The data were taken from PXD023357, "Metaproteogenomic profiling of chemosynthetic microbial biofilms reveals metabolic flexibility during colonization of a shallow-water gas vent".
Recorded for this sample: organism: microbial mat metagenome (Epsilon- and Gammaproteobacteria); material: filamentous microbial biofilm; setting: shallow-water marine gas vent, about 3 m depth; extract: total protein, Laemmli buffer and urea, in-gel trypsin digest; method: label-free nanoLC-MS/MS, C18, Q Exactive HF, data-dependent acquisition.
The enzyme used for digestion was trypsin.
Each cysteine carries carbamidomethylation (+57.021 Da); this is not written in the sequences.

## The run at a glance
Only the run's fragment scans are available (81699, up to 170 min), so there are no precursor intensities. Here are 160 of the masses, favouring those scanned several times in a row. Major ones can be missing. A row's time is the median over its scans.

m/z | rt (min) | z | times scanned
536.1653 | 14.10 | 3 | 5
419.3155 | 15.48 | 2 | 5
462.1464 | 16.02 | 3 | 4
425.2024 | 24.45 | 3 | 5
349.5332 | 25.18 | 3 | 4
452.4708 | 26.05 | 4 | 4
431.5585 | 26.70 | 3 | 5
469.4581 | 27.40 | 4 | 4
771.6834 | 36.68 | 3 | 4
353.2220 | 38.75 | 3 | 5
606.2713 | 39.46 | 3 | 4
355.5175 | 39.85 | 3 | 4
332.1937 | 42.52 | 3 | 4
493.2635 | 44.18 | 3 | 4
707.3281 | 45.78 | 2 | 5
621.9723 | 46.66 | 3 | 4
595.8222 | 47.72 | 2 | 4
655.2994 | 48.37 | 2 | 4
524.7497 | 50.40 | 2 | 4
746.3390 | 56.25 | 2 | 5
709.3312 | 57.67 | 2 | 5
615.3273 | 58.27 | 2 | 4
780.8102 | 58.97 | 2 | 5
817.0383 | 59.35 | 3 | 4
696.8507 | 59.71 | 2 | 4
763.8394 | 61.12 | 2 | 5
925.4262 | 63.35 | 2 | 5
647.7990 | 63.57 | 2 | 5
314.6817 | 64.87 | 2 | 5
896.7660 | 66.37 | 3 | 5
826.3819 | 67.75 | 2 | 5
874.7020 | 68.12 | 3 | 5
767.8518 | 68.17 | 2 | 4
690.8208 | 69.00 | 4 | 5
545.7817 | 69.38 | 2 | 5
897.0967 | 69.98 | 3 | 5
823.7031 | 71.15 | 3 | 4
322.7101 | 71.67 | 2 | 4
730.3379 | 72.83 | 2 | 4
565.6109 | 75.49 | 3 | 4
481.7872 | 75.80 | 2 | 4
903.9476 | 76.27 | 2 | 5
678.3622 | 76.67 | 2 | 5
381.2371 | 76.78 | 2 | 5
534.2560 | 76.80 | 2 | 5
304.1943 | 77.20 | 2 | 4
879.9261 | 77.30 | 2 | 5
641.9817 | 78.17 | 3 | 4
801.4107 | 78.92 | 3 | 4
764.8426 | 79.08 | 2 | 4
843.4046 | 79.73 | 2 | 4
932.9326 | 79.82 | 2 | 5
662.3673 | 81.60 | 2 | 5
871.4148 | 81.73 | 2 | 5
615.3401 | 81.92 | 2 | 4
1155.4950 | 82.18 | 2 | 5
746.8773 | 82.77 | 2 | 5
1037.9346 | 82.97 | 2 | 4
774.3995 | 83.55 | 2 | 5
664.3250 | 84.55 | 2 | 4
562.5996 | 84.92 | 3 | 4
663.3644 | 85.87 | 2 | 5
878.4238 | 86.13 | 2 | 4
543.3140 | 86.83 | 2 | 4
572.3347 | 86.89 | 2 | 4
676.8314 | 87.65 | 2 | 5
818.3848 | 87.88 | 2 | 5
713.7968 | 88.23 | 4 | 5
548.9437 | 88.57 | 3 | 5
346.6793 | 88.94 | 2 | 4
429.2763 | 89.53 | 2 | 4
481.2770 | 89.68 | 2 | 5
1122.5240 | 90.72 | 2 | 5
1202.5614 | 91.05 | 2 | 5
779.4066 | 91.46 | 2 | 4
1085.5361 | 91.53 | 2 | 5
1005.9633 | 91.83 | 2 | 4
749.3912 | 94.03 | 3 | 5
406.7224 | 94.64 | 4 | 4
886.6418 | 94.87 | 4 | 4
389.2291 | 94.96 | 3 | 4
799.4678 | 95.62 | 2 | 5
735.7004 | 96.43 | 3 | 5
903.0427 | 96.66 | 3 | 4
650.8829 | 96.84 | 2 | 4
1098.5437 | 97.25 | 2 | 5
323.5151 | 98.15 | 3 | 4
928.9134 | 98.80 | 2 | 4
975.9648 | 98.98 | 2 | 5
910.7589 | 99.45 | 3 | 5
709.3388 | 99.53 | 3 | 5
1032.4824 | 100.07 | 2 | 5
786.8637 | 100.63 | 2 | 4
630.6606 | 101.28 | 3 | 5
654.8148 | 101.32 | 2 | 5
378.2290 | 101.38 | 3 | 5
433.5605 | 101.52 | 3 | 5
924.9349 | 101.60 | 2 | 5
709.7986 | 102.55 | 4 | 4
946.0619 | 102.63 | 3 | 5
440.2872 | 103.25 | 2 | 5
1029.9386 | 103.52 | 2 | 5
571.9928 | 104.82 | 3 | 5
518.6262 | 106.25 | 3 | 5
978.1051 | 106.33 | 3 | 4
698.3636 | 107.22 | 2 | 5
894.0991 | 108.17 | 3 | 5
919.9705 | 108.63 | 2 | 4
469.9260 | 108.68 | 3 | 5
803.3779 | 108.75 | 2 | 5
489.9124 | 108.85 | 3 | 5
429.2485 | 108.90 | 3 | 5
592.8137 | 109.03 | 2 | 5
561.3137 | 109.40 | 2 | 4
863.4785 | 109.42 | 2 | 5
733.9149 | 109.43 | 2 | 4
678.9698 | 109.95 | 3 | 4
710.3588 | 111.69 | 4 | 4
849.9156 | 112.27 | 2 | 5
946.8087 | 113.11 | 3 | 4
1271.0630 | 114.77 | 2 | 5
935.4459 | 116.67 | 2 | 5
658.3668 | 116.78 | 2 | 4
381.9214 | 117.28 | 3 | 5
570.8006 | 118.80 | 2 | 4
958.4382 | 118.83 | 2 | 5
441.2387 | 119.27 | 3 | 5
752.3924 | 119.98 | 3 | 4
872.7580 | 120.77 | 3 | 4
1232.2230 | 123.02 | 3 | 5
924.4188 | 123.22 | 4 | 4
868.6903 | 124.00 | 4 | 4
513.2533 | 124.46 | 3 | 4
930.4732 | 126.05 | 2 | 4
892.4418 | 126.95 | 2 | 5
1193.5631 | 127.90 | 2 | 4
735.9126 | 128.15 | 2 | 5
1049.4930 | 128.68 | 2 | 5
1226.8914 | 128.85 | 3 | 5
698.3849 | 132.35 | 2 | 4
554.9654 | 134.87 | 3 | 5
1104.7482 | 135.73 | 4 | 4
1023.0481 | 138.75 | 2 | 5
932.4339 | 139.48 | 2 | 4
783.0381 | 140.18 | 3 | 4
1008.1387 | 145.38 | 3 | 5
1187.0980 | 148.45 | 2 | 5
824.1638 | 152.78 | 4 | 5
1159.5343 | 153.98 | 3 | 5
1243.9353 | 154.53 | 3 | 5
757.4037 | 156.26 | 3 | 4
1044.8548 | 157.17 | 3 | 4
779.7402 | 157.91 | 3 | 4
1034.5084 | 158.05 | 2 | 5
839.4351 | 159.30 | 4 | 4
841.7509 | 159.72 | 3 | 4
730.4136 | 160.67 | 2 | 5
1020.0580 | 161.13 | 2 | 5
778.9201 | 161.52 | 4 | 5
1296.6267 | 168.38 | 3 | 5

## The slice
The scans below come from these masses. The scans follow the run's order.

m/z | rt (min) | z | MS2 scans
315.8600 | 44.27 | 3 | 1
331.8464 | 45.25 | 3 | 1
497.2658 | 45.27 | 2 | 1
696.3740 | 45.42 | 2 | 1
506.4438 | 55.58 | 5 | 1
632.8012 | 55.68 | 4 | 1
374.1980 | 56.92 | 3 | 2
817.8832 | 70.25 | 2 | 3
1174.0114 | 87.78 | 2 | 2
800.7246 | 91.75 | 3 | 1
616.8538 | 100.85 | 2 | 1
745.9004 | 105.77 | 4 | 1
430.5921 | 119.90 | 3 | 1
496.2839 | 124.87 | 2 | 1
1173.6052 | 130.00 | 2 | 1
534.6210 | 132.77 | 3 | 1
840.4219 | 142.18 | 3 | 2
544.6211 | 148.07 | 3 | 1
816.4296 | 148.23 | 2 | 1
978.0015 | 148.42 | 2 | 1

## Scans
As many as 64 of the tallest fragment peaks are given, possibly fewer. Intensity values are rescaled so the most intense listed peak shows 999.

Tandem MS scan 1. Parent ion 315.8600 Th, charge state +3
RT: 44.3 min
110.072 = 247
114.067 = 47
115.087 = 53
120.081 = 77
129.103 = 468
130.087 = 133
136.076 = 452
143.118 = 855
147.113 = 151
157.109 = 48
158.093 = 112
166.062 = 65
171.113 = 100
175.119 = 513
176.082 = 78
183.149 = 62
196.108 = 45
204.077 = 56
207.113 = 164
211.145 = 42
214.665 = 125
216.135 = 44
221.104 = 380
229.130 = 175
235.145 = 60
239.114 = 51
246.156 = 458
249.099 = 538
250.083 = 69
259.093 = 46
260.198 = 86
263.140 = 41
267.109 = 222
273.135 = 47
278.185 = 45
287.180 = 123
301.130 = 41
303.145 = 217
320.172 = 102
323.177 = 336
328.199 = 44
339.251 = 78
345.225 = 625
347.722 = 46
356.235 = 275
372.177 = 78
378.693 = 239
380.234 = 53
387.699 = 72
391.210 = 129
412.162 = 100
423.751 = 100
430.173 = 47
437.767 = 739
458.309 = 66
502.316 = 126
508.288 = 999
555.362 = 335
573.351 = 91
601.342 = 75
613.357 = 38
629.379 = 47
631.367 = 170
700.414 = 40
Rank 1: AYRPIVAR (high, 99%)
Interpreted peaks:
  136.076 immonium Y
  157.109 y1-H2O
  158.093 y1-NH3
  175.119 y1
  196.108 b3++
  207.113 a2
  229.130 y2-NH3
  246.156 y2
  278.185 y5++
  328.199 y3-NH3
  345.225 y3
  347.722 y6-NH3++
  356.235 y6++
  391.210 b3
  437.767 y7++
  458.309 y4
  555.362 y5
  573.351 a5
  601.342 b5
  700.414 b6

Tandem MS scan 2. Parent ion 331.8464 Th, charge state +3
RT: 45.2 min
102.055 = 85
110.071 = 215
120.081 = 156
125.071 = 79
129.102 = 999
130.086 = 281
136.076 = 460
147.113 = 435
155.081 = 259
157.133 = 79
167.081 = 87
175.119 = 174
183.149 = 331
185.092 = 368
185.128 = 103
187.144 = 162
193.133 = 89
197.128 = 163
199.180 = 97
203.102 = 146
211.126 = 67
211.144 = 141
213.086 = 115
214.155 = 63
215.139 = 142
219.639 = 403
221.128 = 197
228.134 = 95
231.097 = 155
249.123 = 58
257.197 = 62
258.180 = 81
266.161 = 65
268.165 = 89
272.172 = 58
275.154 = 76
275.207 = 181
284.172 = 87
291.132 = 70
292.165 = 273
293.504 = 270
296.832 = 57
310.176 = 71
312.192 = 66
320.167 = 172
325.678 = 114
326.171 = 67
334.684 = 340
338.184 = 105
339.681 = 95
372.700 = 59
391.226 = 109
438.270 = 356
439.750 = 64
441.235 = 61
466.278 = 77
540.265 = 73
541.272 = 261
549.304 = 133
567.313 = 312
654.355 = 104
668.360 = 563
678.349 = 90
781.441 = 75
Rank 1: DPLTEYKK (high, 99%)
Interpreted peaks:
  102.055 immonium E
  129.102 y1-H2O
  130.086 y1-NH3
  136.076 immonium Y
  147.113 y1
  183.149 internal PL-CO
  185.092 a2
  187.144 internal LT-CO
  197.128 internal LT-H2O
  203.102 internal TE-CO
  211.126 y3-NH3++
  211.144 internal PL
  213.086 b2
  215.139 internal LT
  219.639 y3++
  231.097 internal TE
  257.197 y2-H2O
  258.180 y2-NH3
  275.154 y4-H2O++
  275.207 y2
  292.165 internal YK
  293.504 y7+++
  312.192 internal PLT
  325.678 y5-H2O++
  326.171 b3
  334.684 y5++
  391.226 y6++
  438.270 y3
  439.750 y7++
  441.235 internal PLTE
  549.304 y4-H2O
  567.313 y4
  668.360 y5
  781.441 y6

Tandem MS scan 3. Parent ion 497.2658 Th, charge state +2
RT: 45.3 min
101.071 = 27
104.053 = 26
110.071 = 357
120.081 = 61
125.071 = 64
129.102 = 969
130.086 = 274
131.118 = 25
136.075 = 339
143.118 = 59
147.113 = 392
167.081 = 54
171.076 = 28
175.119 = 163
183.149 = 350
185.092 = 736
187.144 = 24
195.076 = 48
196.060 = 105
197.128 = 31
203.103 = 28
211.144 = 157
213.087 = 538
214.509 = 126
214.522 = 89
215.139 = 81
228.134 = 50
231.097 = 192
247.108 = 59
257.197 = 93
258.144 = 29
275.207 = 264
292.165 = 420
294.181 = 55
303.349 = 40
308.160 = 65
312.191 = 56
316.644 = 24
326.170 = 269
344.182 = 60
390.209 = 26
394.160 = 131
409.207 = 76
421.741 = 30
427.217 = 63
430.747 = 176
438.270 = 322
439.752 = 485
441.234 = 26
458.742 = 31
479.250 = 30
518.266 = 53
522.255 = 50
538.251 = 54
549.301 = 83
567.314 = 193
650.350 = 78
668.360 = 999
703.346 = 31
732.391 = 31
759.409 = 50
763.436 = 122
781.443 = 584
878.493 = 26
The same neutral mass as scan 2, at another charge and at about the same time. Recurring here: scan 2's b3, y1, y2, y3, y4, y5, y6 and y7++.
Rank 1: DPLTEYKK (high, 99%)
Interpreted peaks:
  129.102 y1-H2O
  130.086 y1-NH3
  136.075 immonium Y
  147.113 y1
  183.149 internal PL-CO
  185.092 a2
  187.144 internal LT-CO
  195.076 b2-H2O
  197.128 internal LT-H2O
  203.103 internal TE-CO
  211.144 internal PL
  213.087 b2
  215.139 internal LT
  231.097 internal TE
  257.197 y2-H2O
  275.207 y2
  292.165 internal YK
  294.181 internal PLT-H2O
  308.160 b3-H2O
  312.191 internal PLT
  326.170 b3
  344.182 internal LTE
  394.160 internal TEY
  409.207 b4-H2O
  427.217 b4
  430.747 y7-H2O++
  438.270 y3
  439.752 y7++
  441.234 internal PLTE
  522.255 internal TEYK
  538.251 b5-H2O
  549.301 y4-H2O
  567.314 y4
  650.350 y5-H2O
  668.360 y5
  732.391 internal PLTEYK
  763.436 y6-H2O
  781.443 y6
  878.493 y7

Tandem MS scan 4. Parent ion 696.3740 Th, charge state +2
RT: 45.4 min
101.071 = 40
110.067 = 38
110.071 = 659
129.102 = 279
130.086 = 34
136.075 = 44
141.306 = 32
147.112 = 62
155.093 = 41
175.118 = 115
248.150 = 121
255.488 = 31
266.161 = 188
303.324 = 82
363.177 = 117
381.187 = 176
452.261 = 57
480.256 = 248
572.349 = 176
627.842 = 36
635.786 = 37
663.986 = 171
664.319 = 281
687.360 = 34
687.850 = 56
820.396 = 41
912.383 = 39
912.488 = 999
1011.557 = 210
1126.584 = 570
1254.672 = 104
Rank 1: HKDVPAGDIGVGAR (fairly high, 90%)
Interpreted peaks:
  110.071 immonium H
  175.118 y1
  248.150 b2-H2O
  266.161 b2
  363.177 b3-H2O
  381.187 b3
  452.261 a4
  480.256 b4
  572.349 y6
  627.842 y13++
  687.360 prec-H2O++
  820.396 b8
  912.488 y10
  1011.557 y11
  1126.584 y12
  1254.672 y13

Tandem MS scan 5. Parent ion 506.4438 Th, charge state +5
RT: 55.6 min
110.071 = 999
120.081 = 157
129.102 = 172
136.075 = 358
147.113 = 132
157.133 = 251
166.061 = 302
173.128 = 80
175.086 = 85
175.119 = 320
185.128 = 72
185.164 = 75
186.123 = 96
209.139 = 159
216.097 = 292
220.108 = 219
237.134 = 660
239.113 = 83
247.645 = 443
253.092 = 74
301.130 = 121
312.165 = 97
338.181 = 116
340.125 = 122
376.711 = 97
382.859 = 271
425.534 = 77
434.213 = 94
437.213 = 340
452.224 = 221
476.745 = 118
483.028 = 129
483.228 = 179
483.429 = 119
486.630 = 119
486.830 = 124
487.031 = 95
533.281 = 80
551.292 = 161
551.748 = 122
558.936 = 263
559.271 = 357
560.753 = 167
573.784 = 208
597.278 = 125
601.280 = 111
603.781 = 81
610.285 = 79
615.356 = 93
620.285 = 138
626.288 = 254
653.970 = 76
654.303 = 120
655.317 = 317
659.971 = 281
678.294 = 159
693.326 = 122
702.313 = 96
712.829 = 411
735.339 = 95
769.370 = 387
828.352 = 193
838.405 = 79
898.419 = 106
Rank 1: VHTNVTSDHLDYHGTVEEYRR (high, 99%)
Interpreted peaks:
  110.071 immonium H
  136.075 immonium Y
  175.119 y1
  209.139 a2
  216.097 internal TN
  237.134 b2
  239.113 internal HT
  247.645 y3++
  253.092 internal DH
  301.130 internal YH
  312.165 y4++
  338.181 b3
  340.125 internal SDH
  382.859 y9+++
  434.213 b4-H2O
  437.213 y10+++
  452.224 b4
  476.745 y7++
  486.630 y20^5
  486.830 y20^5 M+1
  487.031 y20^5 M+2
  533.281 b5-H2O
  551.292 b5
  558.936 y13+++
  559.271 y13+++ M+1
  573.784 y9++
  597.278 y14+++
  601.280 b11-H2O++
  610.285 b11++
  626.288 y15+++
  655.317 y10++
  659.971 y16+++
  712.829 y11++
  735.339 y5-NH3
  769.370 y12++

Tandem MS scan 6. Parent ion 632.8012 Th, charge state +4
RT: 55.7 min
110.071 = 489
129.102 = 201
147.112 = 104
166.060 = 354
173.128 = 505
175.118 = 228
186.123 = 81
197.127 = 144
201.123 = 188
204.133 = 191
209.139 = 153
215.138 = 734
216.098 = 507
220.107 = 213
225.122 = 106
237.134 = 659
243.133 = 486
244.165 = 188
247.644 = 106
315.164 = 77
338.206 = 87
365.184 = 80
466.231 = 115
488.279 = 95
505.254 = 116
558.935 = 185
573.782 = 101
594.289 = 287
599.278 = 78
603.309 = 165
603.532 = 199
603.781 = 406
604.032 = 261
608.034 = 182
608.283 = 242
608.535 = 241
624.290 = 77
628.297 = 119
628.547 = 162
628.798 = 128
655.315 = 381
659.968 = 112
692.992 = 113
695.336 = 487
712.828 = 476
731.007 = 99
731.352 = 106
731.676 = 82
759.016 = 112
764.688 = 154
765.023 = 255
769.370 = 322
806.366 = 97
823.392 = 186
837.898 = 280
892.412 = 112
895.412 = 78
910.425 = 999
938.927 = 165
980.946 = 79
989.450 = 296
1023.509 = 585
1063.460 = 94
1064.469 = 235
The same neutral mass as scan 5, in a different charge state and at about the same time. Shared peaks include scan 5's y1, y3++, y9++, y10++, y11++, y12++, y13+++ and y16+++.
Rank 1: VHTNVTSDHLDYHGTVEEYRR (high, 99%)
Interpreted peaks:
  110.071 immonium H
  175.118 y1
  209.139 a2
  237.134 b2
  247.644 y3++
  315.164 internal TNV
  505.254 y8++
  558.935 y13+++
  573.782 y9++
  608.034 y20++++
  608.283 y20++++ M+1
  608.535 y20++++ M+2
  628.297 prec-H2O++++
  628.547 prec-NH3++++
  628.798 prec-NH3++++ M+1
  655.315 y10++
  659.968 y16+++
  692.992 y17+++
  712.828 y11++
  731.007 y18+++
  764.688 y19+++
  765.023 y19+++ M+1
  769.370 y12++
  837.898 y13++
  895.412 y14++
  938.927 y15++
  980.946 y16-NH3++
  989.450 y16++

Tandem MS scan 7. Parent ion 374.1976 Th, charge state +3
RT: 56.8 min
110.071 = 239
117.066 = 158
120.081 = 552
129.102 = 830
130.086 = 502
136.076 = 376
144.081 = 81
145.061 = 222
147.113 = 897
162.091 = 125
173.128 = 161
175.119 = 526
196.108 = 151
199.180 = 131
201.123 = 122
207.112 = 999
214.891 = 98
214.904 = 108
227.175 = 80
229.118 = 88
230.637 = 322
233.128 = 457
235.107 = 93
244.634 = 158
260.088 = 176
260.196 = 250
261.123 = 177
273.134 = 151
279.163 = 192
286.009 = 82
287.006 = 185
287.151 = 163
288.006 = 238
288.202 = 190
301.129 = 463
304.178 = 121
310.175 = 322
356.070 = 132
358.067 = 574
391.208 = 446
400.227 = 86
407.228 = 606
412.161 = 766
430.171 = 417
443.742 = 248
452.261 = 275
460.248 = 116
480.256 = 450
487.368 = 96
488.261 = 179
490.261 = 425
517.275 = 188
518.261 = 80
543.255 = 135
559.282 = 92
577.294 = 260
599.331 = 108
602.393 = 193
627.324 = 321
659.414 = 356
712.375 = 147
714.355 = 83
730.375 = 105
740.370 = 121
Rank 1: AYRPPEPYK (medium, 65%); alternatively SFRPPEPYK (very low, 20%)
Interpreted peaks (top candidate):
  129.102 y1-H2O
  130.086 y1-NH3
  136.076 immonium Y
  147.113 y1
  196.108 b3++
  207.112 a2
  235.107 b2
  244.634 b4++
  310.175 y2
  391.208 b3
  407.228 y3
  443.742 y7++
  480.256 internal RPPE
  488.261 b4
  518.261 y4-H2O
  714.355 b6
  730.375 y6

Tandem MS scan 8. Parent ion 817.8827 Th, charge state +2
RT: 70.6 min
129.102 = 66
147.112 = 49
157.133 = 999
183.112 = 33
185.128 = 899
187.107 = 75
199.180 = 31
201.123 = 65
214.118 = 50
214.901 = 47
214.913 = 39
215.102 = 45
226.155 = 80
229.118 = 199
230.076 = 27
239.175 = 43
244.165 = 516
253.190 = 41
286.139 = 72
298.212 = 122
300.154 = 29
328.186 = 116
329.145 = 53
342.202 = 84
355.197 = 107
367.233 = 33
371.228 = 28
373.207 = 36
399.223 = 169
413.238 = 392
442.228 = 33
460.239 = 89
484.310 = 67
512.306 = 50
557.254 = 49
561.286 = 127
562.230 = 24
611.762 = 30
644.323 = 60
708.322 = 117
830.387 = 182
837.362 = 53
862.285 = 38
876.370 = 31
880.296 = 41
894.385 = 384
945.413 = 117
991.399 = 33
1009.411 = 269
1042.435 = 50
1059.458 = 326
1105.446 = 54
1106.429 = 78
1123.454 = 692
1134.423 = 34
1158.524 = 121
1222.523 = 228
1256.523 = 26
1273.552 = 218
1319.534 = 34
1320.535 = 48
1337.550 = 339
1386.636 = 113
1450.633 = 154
Rank 1: not identified

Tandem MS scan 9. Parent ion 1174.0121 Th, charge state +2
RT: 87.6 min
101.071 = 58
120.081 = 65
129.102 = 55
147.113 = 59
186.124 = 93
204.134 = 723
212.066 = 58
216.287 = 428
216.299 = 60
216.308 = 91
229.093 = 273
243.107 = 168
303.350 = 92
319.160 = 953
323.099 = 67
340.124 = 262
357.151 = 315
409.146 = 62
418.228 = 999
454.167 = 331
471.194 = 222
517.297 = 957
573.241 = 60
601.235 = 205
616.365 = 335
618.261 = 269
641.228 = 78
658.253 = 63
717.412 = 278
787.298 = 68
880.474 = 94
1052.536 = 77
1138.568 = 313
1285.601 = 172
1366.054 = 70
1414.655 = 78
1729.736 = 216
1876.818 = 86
Rank 1: NNQNCGEEEMSGNYTVVVDGK isolated at M+3 (fairly high, 90%)
Interpreted peaks:
  101.071 immonium Q
  129.102 y1-H2O
  147.113 y1
  186.124 y2-H2O
  204.134 y2
  212.066 b2-NH3
  229.093 b2
  243.107 internal NQ
  319.160 y3
  340.124 b3-NH3
  357.151 b3
  418.228 y4
  454.167 b4-NH3
  471.194 b4
  517.297 y5
  616.365 y6
  717.412 y7
  880.474 y8
  1138.568 y11

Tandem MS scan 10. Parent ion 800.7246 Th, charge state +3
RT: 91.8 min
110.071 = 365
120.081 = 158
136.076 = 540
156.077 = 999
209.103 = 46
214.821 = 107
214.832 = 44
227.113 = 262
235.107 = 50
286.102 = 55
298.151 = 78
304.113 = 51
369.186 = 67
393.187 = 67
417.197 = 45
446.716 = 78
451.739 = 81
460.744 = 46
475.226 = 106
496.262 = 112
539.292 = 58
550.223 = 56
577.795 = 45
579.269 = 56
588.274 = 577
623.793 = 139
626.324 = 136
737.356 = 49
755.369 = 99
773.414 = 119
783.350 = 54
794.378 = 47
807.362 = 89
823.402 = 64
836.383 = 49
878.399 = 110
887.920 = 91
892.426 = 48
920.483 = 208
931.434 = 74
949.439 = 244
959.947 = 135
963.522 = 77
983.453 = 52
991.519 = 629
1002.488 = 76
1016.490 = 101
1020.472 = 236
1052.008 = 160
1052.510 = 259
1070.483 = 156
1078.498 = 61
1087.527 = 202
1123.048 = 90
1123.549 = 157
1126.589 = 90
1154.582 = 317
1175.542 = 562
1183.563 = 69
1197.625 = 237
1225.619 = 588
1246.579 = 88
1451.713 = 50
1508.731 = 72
Rank 1: LREISSSFAYAPEGHESGLAAAH (high, 99%)
Interpreted peaks:
  110.071 immonium H
  120.081 immonium F
  136.076 immonium Y
  156.077 y1
  209.103 y2-H2O
  227.113 y2
  235.107 internal SF
  298.151 y3
  369.186 y4
  417.197 internal EISS
  446.716 y9++
  451.739 b8-H2O++
  460.744 b8++
  475.226 y10++
  496.262 b9++
  539.292 y6
  550.223 internal PEGHE
  577.795 b10++
  579.269 y12-H2O++
  588.274 y12++
  623.793 y13++
  626.324 y7
  737.356 y8-H2O
  755.369 y8
  773.414 b7
  823.402 b15++
  887.920 b16++
  892.426 y9
  920.483 b8
  931.434 b17++
  949.439 y10
  959.947 b18++
  963.522 a9
  991.519 b9
  1016.490 b19++
  1052.008 b20++
  1052.510 b20++ M+1
  1078.498 y11
  1087.527 b21++
  1123.048 b22++
  1123.549 b22++ M+1
  1126.589 a10
  1154.582 b10
  1175.542 y12
  1197.625 a11
  1225.619 b11
  1246.579 y13
  1451.713 b13
  1508.731 b14

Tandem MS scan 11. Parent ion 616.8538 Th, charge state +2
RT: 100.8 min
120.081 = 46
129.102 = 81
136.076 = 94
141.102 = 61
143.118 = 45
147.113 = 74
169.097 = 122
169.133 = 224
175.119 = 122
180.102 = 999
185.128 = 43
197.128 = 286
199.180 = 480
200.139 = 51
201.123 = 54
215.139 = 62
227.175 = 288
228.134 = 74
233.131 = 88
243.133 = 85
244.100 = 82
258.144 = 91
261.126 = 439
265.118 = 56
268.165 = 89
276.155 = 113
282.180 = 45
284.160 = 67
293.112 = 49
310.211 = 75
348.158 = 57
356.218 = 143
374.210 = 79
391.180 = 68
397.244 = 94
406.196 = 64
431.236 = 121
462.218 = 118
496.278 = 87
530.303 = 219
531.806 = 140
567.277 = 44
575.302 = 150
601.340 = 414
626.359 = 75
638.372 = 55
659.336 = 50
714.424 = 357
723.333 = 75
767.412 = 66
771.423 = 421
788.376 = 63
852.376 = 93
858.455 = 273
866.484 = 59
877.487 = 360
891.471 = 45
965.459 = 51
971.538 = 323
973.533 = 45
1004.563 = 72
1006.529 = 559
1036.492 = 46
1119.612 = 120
Rank 1: ILEYLAVQQR (high, 99%)
Interpreted peaks:
  136.076 immonium Y
  175.119 y1
  199.180 a2
  227.175 b2
  356.218 b3
  406.196 internal LEY
  431.236 y3
  530.303 y4
  601.340 y5
  714.424 y6
  877.487 y7
  1006.529 y8
  1119.612 y9

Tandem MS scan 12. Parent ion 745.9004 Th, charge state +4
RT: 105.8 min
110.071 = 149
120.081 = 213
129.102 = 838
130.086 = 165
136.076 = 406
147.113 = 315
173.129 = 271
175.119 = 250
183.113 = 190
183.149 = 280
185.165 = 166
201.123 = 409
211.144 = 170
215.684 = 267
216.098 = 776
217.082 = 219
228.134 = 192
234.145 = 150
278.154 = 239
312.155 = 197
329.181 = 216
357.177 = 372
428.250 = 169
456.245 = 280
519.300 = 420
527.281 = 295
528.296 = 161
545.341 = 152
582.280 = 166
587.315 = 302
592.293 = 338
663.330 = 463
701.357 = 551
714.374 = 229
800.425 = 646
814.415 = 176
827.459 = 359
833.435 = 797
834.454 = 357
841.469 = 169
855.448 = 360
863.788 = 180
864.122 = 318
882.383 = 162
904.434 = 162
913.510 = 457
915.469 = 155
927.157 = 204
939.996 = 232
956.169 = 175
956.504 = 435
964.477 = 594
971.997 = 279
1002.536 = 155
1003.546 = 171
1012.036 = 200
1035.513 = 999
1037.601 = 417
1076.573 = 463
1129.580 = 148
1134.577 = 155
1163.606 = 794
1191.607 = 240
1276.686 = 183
Rank 1: LSEETSTRPKPMVEIGGKPILWHIMK isolated at M+3 (fairly high, 90%)
Interpreted peaks:
  110.071 immonium H
  129.102 y1-H2O
  130.086 y1-NH3
  147.113 y1
  173.129 a2
  183.113 b2-H2O
  201.123 b2
  278.154 y2
  312.155 b3-H2O
  519.300 y8++
  528.296 y4
  714.374 y5
  827.459 y6
  904.434 b8
  1037.601 y8
  1129.580 b10

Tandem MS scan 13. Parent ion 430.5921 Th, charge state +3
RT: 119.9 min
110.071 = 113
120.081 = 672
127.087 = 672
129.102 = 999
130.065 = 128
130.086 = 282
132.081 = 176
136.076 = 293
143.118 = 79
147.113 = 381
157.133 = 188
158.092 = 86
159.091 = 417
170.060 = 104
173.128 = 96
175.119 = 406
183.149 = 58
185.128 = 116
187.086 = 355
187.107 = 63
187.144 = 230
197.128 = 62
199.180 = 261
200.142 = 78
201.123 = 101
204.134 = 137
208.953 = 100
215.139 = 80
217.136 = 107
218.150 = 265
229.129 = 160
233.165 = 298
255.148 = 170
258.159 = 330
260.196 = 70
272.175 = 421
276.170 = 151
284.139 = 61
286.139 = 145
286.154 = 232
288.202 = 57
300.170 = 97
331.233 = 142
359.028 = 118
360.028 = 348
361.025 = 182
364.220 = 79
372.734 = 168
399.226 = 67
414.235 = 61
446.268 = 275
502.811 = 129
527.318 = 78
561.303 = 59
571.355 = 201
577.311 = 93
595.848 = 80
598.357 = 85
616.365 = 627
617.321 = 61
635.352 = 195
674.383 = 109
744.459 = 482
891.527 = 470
Rank 1: VWIFKGEVLAK (high, 99%)
Interpreted peaks:
  120.081 immonium F
  129.102 y1-H2O
  130.086 y1-NH3
  147.113 y1
  159.091 immonium W
  201.123 y2-NH3
  218.150 y2
  258.159 a2
  286.139 internal GEV
  286.154 b2
  300.170 y6-NH3++
  331.233 y3
  364.220 y7-NH3++
  372.734 y7++
  399.226 internal GEVL
  414.235 internal KGEV
  446.268 y8++
  502.811 y9++
  595.848 y10++
  598.357 y6-H2O
  616.365 y6
  744.459 y7
  891.527 y8

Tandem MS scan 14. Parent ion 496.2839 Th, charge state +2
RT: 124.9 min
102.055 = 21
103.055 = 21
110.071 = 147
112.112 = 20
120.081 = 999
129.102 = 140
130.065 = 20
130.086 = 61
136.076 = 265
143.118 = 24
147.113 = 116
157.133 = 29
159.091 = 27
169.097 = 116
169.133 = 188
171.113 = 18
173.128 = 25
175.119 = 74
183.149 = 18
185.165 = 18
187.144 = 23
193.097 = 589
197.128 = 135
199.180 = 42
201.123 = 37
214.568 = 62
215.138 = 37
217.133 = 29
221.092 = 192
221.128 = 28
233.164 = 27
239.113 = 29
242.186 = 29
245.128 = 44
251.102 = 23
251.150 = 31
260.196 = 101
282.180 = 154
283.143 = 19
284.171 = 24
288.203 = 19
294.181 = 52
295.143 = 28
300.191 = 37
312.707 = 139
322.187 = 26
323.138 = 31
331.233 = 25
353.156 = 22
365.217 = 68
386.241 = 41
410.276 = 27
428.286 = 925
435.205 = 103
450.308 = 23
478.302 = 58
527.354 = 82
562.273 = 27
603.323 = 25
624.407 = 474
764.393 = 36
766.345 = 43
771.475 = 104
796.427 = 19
Rank 1: GYFPVPALK (high, 99%)
Interpreted peaks:
  120.081 immonium F
  129.102 y1-H2O
  130.086 y1-NH3
  136.076 immonium Y
  147.113 y1
  169.097 internal PA
  169.133 internal PV-CO
  193.097 a2
  197.128 internal PV
  217.133 internal FP-CO
  221.092 b2
  242.186 y2-H2O
  245.128 internal FP
  260.196 y2
  282.180 internal PAL
  294.181 internal PVP
  312.707 y6++
  331.233 y3
  365.217 internal PVPA
  386.241 y7++
  410.276 y4-H2O
  428.286 y4
  478.302 internal PVPAL
  527.354 y5
  624.407 y6
  771.475 y7

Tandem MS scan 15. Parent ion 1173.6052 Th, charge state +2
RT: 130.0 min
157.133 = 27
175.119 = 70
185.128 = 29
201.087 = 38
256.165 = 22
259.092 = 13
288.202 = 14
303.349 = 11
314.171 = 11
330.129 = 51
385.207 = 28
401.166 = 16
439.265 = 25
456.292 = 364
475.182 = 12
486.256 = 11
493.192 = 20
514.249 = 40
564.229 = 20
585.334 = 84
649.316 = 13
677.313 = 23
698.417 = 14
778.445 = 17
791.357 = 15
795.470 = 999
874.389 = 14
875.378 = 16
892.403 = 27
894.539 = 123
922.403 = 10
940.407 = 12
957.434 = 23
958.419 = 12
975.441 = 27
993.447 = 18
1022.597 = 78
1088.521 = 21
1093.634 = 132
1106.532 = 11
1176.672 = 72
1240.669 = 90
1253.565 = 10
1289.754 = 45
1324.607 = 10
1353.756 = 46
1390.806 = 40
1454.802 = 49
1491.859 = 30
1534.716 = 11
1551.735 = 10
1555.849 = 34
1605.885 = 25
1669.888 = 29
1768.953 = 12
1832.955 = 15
Rank 1: AIAEEYNTTLM[+15.9949]AQVPIEPAIR (high, 99%)
Interpreted peaks:
  157.133 a2
  175.119 y1
  185.128 b2
  201.087 internal AE
  256.165 b3
  259.092 internal EE
  288.202 y2
  314.171 internal IAE
  330.129 internal AEE
  385.207 b4
  439.265 y4-NH3
  456.292 y4
  486.256 a5
  493.192 internal AEEY
  514.249 b5
  585.334 y5
  649.316 a6
  677.313 b6
  698.417 y6
  778.445 y7-NH3
  791.357 b7
  795.470 y7
  874.389 b8-H2O
  875.378 b8-NH3
  892.403 b8
  894.539 y8
  975.441 b9-H2O
  993.447 b9
  1022.597 y9
  1088.521 b10-H2O
  1093.634 y10
  1106.532 b10
  1176.672 y11-CH4SO
  1240.669 y11
  1253.565 b11
  1289.754 y12-CH4SO
  1324.607 b12
  1353.756 y12
  1390.806 y13-CH4SO
  1454.802 y13
  1534.716 b14-NH3
  1551.735 b14
  1555.849 y14
  1605.885 y15-CH4SO
  1669.888 y15
  1768.953 y16-CH4SO
  1832.955 y16

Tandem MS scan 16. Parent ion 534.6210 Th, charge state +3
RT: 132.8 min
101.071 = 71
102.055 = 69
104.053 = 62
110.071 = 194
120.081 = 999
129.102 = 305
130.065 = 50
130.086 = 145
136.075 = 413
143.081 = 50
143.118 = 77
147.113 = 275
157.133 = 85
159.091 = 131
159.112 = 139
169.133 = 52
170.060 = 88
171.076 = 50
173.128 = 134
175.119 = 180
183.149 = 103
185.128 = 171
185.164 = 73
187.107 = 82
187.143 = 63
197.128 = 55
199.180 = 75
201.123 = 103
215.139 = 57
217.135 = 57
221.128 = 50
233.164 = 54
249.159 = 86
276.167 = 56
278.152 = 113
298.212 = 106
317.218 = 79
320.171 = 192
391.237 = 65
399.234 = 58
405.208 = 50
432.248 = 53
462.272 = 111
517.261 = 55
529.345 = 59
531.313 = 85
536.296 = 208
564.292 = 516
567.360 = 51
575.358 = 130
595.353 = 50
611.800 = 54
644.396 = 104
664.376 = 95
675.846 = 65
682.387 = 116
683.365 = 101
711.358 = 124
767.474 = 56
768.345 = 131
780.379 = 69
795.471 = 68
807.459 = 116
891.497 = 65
Rank 1: RYPFFSTQIALMK (high, 99%)
Interpreted peaks:
  101.071 immonium Q
  104.053 immonium M
  120.081 immonium F
  129.102 y1-H2O
  130.086 y1-NH3
  136.075 immonium Y
  147.113 y1
  157.133 internal IA-CO
  185.128 internal IA
  278.152 y2
  298.212 internal IAL
  320.171 b2
  391.237 y3
  462.272 y4
  536.296 a4
  564.292 b4
  575.358 y5
  683.365 a5
  711.358 b5
  780.379 b6-H2O
  891.497 y8

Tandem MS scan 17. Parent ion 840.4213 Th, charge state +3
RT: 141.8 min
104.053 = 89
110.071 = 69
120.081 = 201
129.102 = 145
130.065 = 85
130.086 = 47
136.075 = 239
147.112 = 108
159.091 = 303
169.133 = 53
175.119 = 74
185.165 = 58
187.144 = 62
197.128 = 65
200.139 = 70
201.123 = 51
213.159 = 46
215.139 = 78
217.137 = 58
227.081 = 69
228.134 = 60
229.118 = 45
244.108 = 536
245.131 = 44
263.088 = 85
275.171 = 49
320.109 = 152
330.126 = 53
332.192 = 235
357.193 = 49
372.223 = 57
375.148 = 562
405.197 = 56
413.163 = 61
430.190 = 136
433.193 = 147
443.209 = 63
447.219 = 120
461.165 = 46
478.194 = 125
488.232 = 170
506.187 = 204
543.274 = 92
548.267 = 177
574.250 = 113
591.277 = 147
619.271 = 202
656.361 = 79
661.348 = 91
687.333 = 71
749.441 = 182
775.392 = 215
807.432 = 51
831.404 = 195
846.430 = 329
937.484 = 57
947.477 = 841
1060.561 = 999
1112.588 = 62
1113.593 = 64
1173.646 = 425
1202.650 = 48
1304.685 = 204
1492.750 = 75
Rank 1: no reliable match

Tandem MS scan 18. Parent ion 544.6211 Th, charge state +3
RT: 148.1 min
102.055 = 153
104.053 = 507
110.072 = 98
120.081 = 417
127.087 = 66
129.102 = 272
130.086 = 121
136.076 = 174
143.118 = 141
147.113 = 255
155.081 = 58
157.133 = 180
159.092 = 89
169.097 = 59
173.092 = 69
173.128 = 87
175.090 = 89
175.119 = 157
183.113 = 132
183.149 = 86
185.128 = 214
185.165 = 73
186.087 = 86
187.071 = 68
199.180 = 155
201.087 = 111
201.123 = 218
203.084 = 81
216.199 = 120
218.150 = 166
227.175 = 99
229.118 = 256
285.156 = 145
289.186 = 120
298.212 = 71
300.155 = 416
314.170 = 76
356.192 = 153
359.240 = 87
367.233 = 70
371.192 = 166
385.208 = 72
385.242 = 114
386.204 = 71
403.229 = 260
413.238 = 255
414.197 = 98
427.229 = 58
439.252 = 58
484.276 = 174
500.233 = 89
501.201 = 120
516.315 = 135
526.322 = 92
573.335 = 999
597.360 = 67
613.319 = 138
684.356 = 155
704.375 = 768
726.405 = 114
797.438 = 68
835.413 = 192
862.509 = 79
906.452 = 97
Rank 1: LDAILAEAMMGINAAK (high, 99%)
Interpreted peaks:
  102.055 immonium E
  104.053 immonium M
  129.102 y1-H2O
  130.086 y1-NH3
  147.113 y1
  157.133 internal AI-CO
  173.092 internal AE-CO
  175.090 internal AM-CO
  185.128 internal AI
  186.087 internal NA
  187.071 internal DA
  199.180 internal IL-CO
  201.087 internal AE
  201.123 a2
  203.084 internal AM
  218.150 y2
  227.175 internal IL
  229.118 b2
  285.156 internal GIN
  289.186 y3
  298.212 internal AIL
  300.155 b3
  314.170 internal LAE
  356.192 internal GINA
  385.208 internal LAEA
  385.242 a4
  386.204 y4-NH3
  403.229 y4
  413.238 b4
  516.315 y5
  526.322 b5
  573.335 y6
  597.360 b6
  704.375 y7
  726.405 b7
  797.438 b8
  835.413 y8
  906.452 y9

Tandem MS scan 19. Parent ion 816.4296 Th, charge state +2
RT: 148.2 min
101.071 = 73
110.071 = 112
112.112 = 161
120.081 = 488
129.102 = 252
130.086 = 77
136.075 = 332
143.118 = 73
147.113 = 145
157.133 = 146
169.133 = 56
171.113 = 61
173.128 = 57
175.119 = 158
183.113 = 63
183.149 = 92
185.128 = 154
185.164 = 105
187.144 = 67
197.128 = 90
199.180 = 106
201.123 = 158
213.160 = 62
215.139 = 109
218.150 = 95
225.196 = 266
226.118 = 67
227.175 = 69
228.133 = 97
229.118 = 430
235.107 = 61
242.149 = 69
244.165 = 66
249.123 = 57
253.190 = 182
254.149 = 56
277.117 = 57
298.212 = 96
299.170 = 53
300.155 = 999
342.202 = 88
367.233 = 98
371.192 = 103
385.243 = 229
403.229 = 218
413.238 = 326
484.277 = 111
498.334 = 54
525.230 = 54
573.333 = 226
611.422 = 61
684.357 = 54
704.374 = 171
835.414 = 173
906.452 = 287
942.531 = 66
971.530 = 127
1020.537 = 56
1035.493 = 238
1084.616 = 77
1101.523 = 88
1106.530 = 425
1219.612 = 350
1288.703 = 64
Same neutral mass as scan 18, at another charge and at about the same time. The peaks in common include that scan's b4, y1, y2, y4, y6, y7, y8 and y9.
Rank 1: LDAILAEAMMGINAAK (high, 99%)
Interpreted peaks:
  129.102 y1-H2O
  130.086 y1-NH3
  143.118 internal GI-CO
  147.113 y1
  157.133 internal AI-CO
  171.113 internal GI
  185.128 internal AI
  199.180 internal IL-CO
  201.123 a2
  218.150 y2
  227.175 internal IL
  228.133 internal IN
  229.118 b2
  298.212 internal AIL
  299.170 internal INA
  300.155 b3
  385.243 a4
  403.229 y4
  413.238 b4
  573.333 y6
  704.374 y7
  835.414 y8
  906.452 y9
  1035.493 y10
  1106.530 y11
  1219.612 y12

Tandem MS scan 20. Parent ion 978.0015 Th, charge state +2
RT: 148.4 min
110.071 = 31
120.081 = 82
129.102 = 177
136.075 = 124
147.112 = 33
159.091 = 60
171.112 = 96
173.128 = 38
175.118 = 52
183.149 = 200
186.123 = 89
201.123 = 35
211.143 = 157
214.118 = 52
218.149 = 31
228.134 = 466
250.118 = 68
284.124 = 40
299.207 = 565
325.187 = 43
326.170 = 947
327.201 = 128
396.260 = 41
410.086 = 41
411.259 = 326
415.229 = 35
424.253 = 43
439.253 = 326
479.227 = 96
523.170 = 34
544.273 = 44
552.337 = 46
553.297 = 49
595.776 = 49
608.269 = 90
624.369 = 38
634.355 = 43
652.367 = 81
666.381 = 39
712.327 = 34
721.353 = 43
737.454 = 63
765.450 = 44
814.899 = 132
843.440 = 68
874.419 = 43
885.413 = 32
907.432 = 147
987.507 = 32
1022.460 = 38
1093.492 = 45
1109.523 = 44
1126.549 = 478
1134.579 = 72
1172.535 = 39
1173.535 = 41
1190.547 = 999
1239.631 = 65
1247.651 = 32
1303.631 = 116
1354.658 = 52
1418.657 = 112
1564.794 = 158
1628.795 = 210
Rank 1: IGGVPLDIPSDWLANMEK (high, 99%)
Interpreted peaks:
  129.102 y1-H2O
  147.112 y1
  159.091 immonium W
  171.112 b2
  214.118 internal GGV
  228.134 b3
  299.207 a4
  326.170 internal PLD
  327.201 b4
  396.260 a5
  424.253 b5
  439.253 internal PLDI
  595.776 y10++
  624.369 a7
  634.355 b7-H2O
  652.367 b7
  737.454 a8
  765.450 b8
  814.899 y14++
  1093.492 y9
  1172.535 y10-H2O
  1173.535 y10-H2O M+1
  1190.547 y10
  1303.631 y11
  1418.657 y12
  1628.795 y14

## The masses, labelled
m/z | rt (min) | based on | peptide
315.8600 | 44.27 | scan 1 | AYRPIVAR
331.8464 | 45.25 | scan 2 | DPLTEYKK
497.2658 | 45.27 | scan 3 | DPLTEYKK
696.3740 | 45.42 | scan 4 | HKDVPAGDIGVGAR
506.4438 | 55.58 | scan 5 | VHTNVTSDHLDYHGTVEEYRR
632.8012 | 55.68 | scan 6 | VHTNVTSDHLDYHGTVEEYRR
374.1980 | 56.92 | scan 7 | AYRPPEPYK (uncertain)
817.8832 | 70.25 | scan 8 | no label
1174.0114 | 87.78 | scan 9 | NNQNCGEEEMSGNYTVVVDGK isolated at M+3
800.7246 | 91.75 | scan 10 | LREISSSFAYAPEGHESGLAAAH
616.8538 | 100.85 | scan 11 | ILEYLAVQQR
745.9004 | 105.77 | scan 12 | LSEETSTRPKPMVEIGGKPILWHIMK isolated at M+3
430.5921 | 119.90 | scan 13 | VWIFKGEVLAK
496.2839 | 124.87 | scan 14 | GYFPVPALK
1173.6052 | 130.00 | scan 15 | AIAEEYNTTLM[+15.9949]AQVPIEPAIR
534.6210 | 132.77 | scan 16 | RYPFFSTQIALMK
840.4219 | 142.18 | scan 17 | no label
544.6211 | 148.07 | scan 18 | LDAILAEAMMGINAAK
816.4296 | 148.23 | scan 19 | LDAILAEAMMGINAAK
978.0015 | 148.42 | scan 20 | IGGVPLDIPSDWLANMEK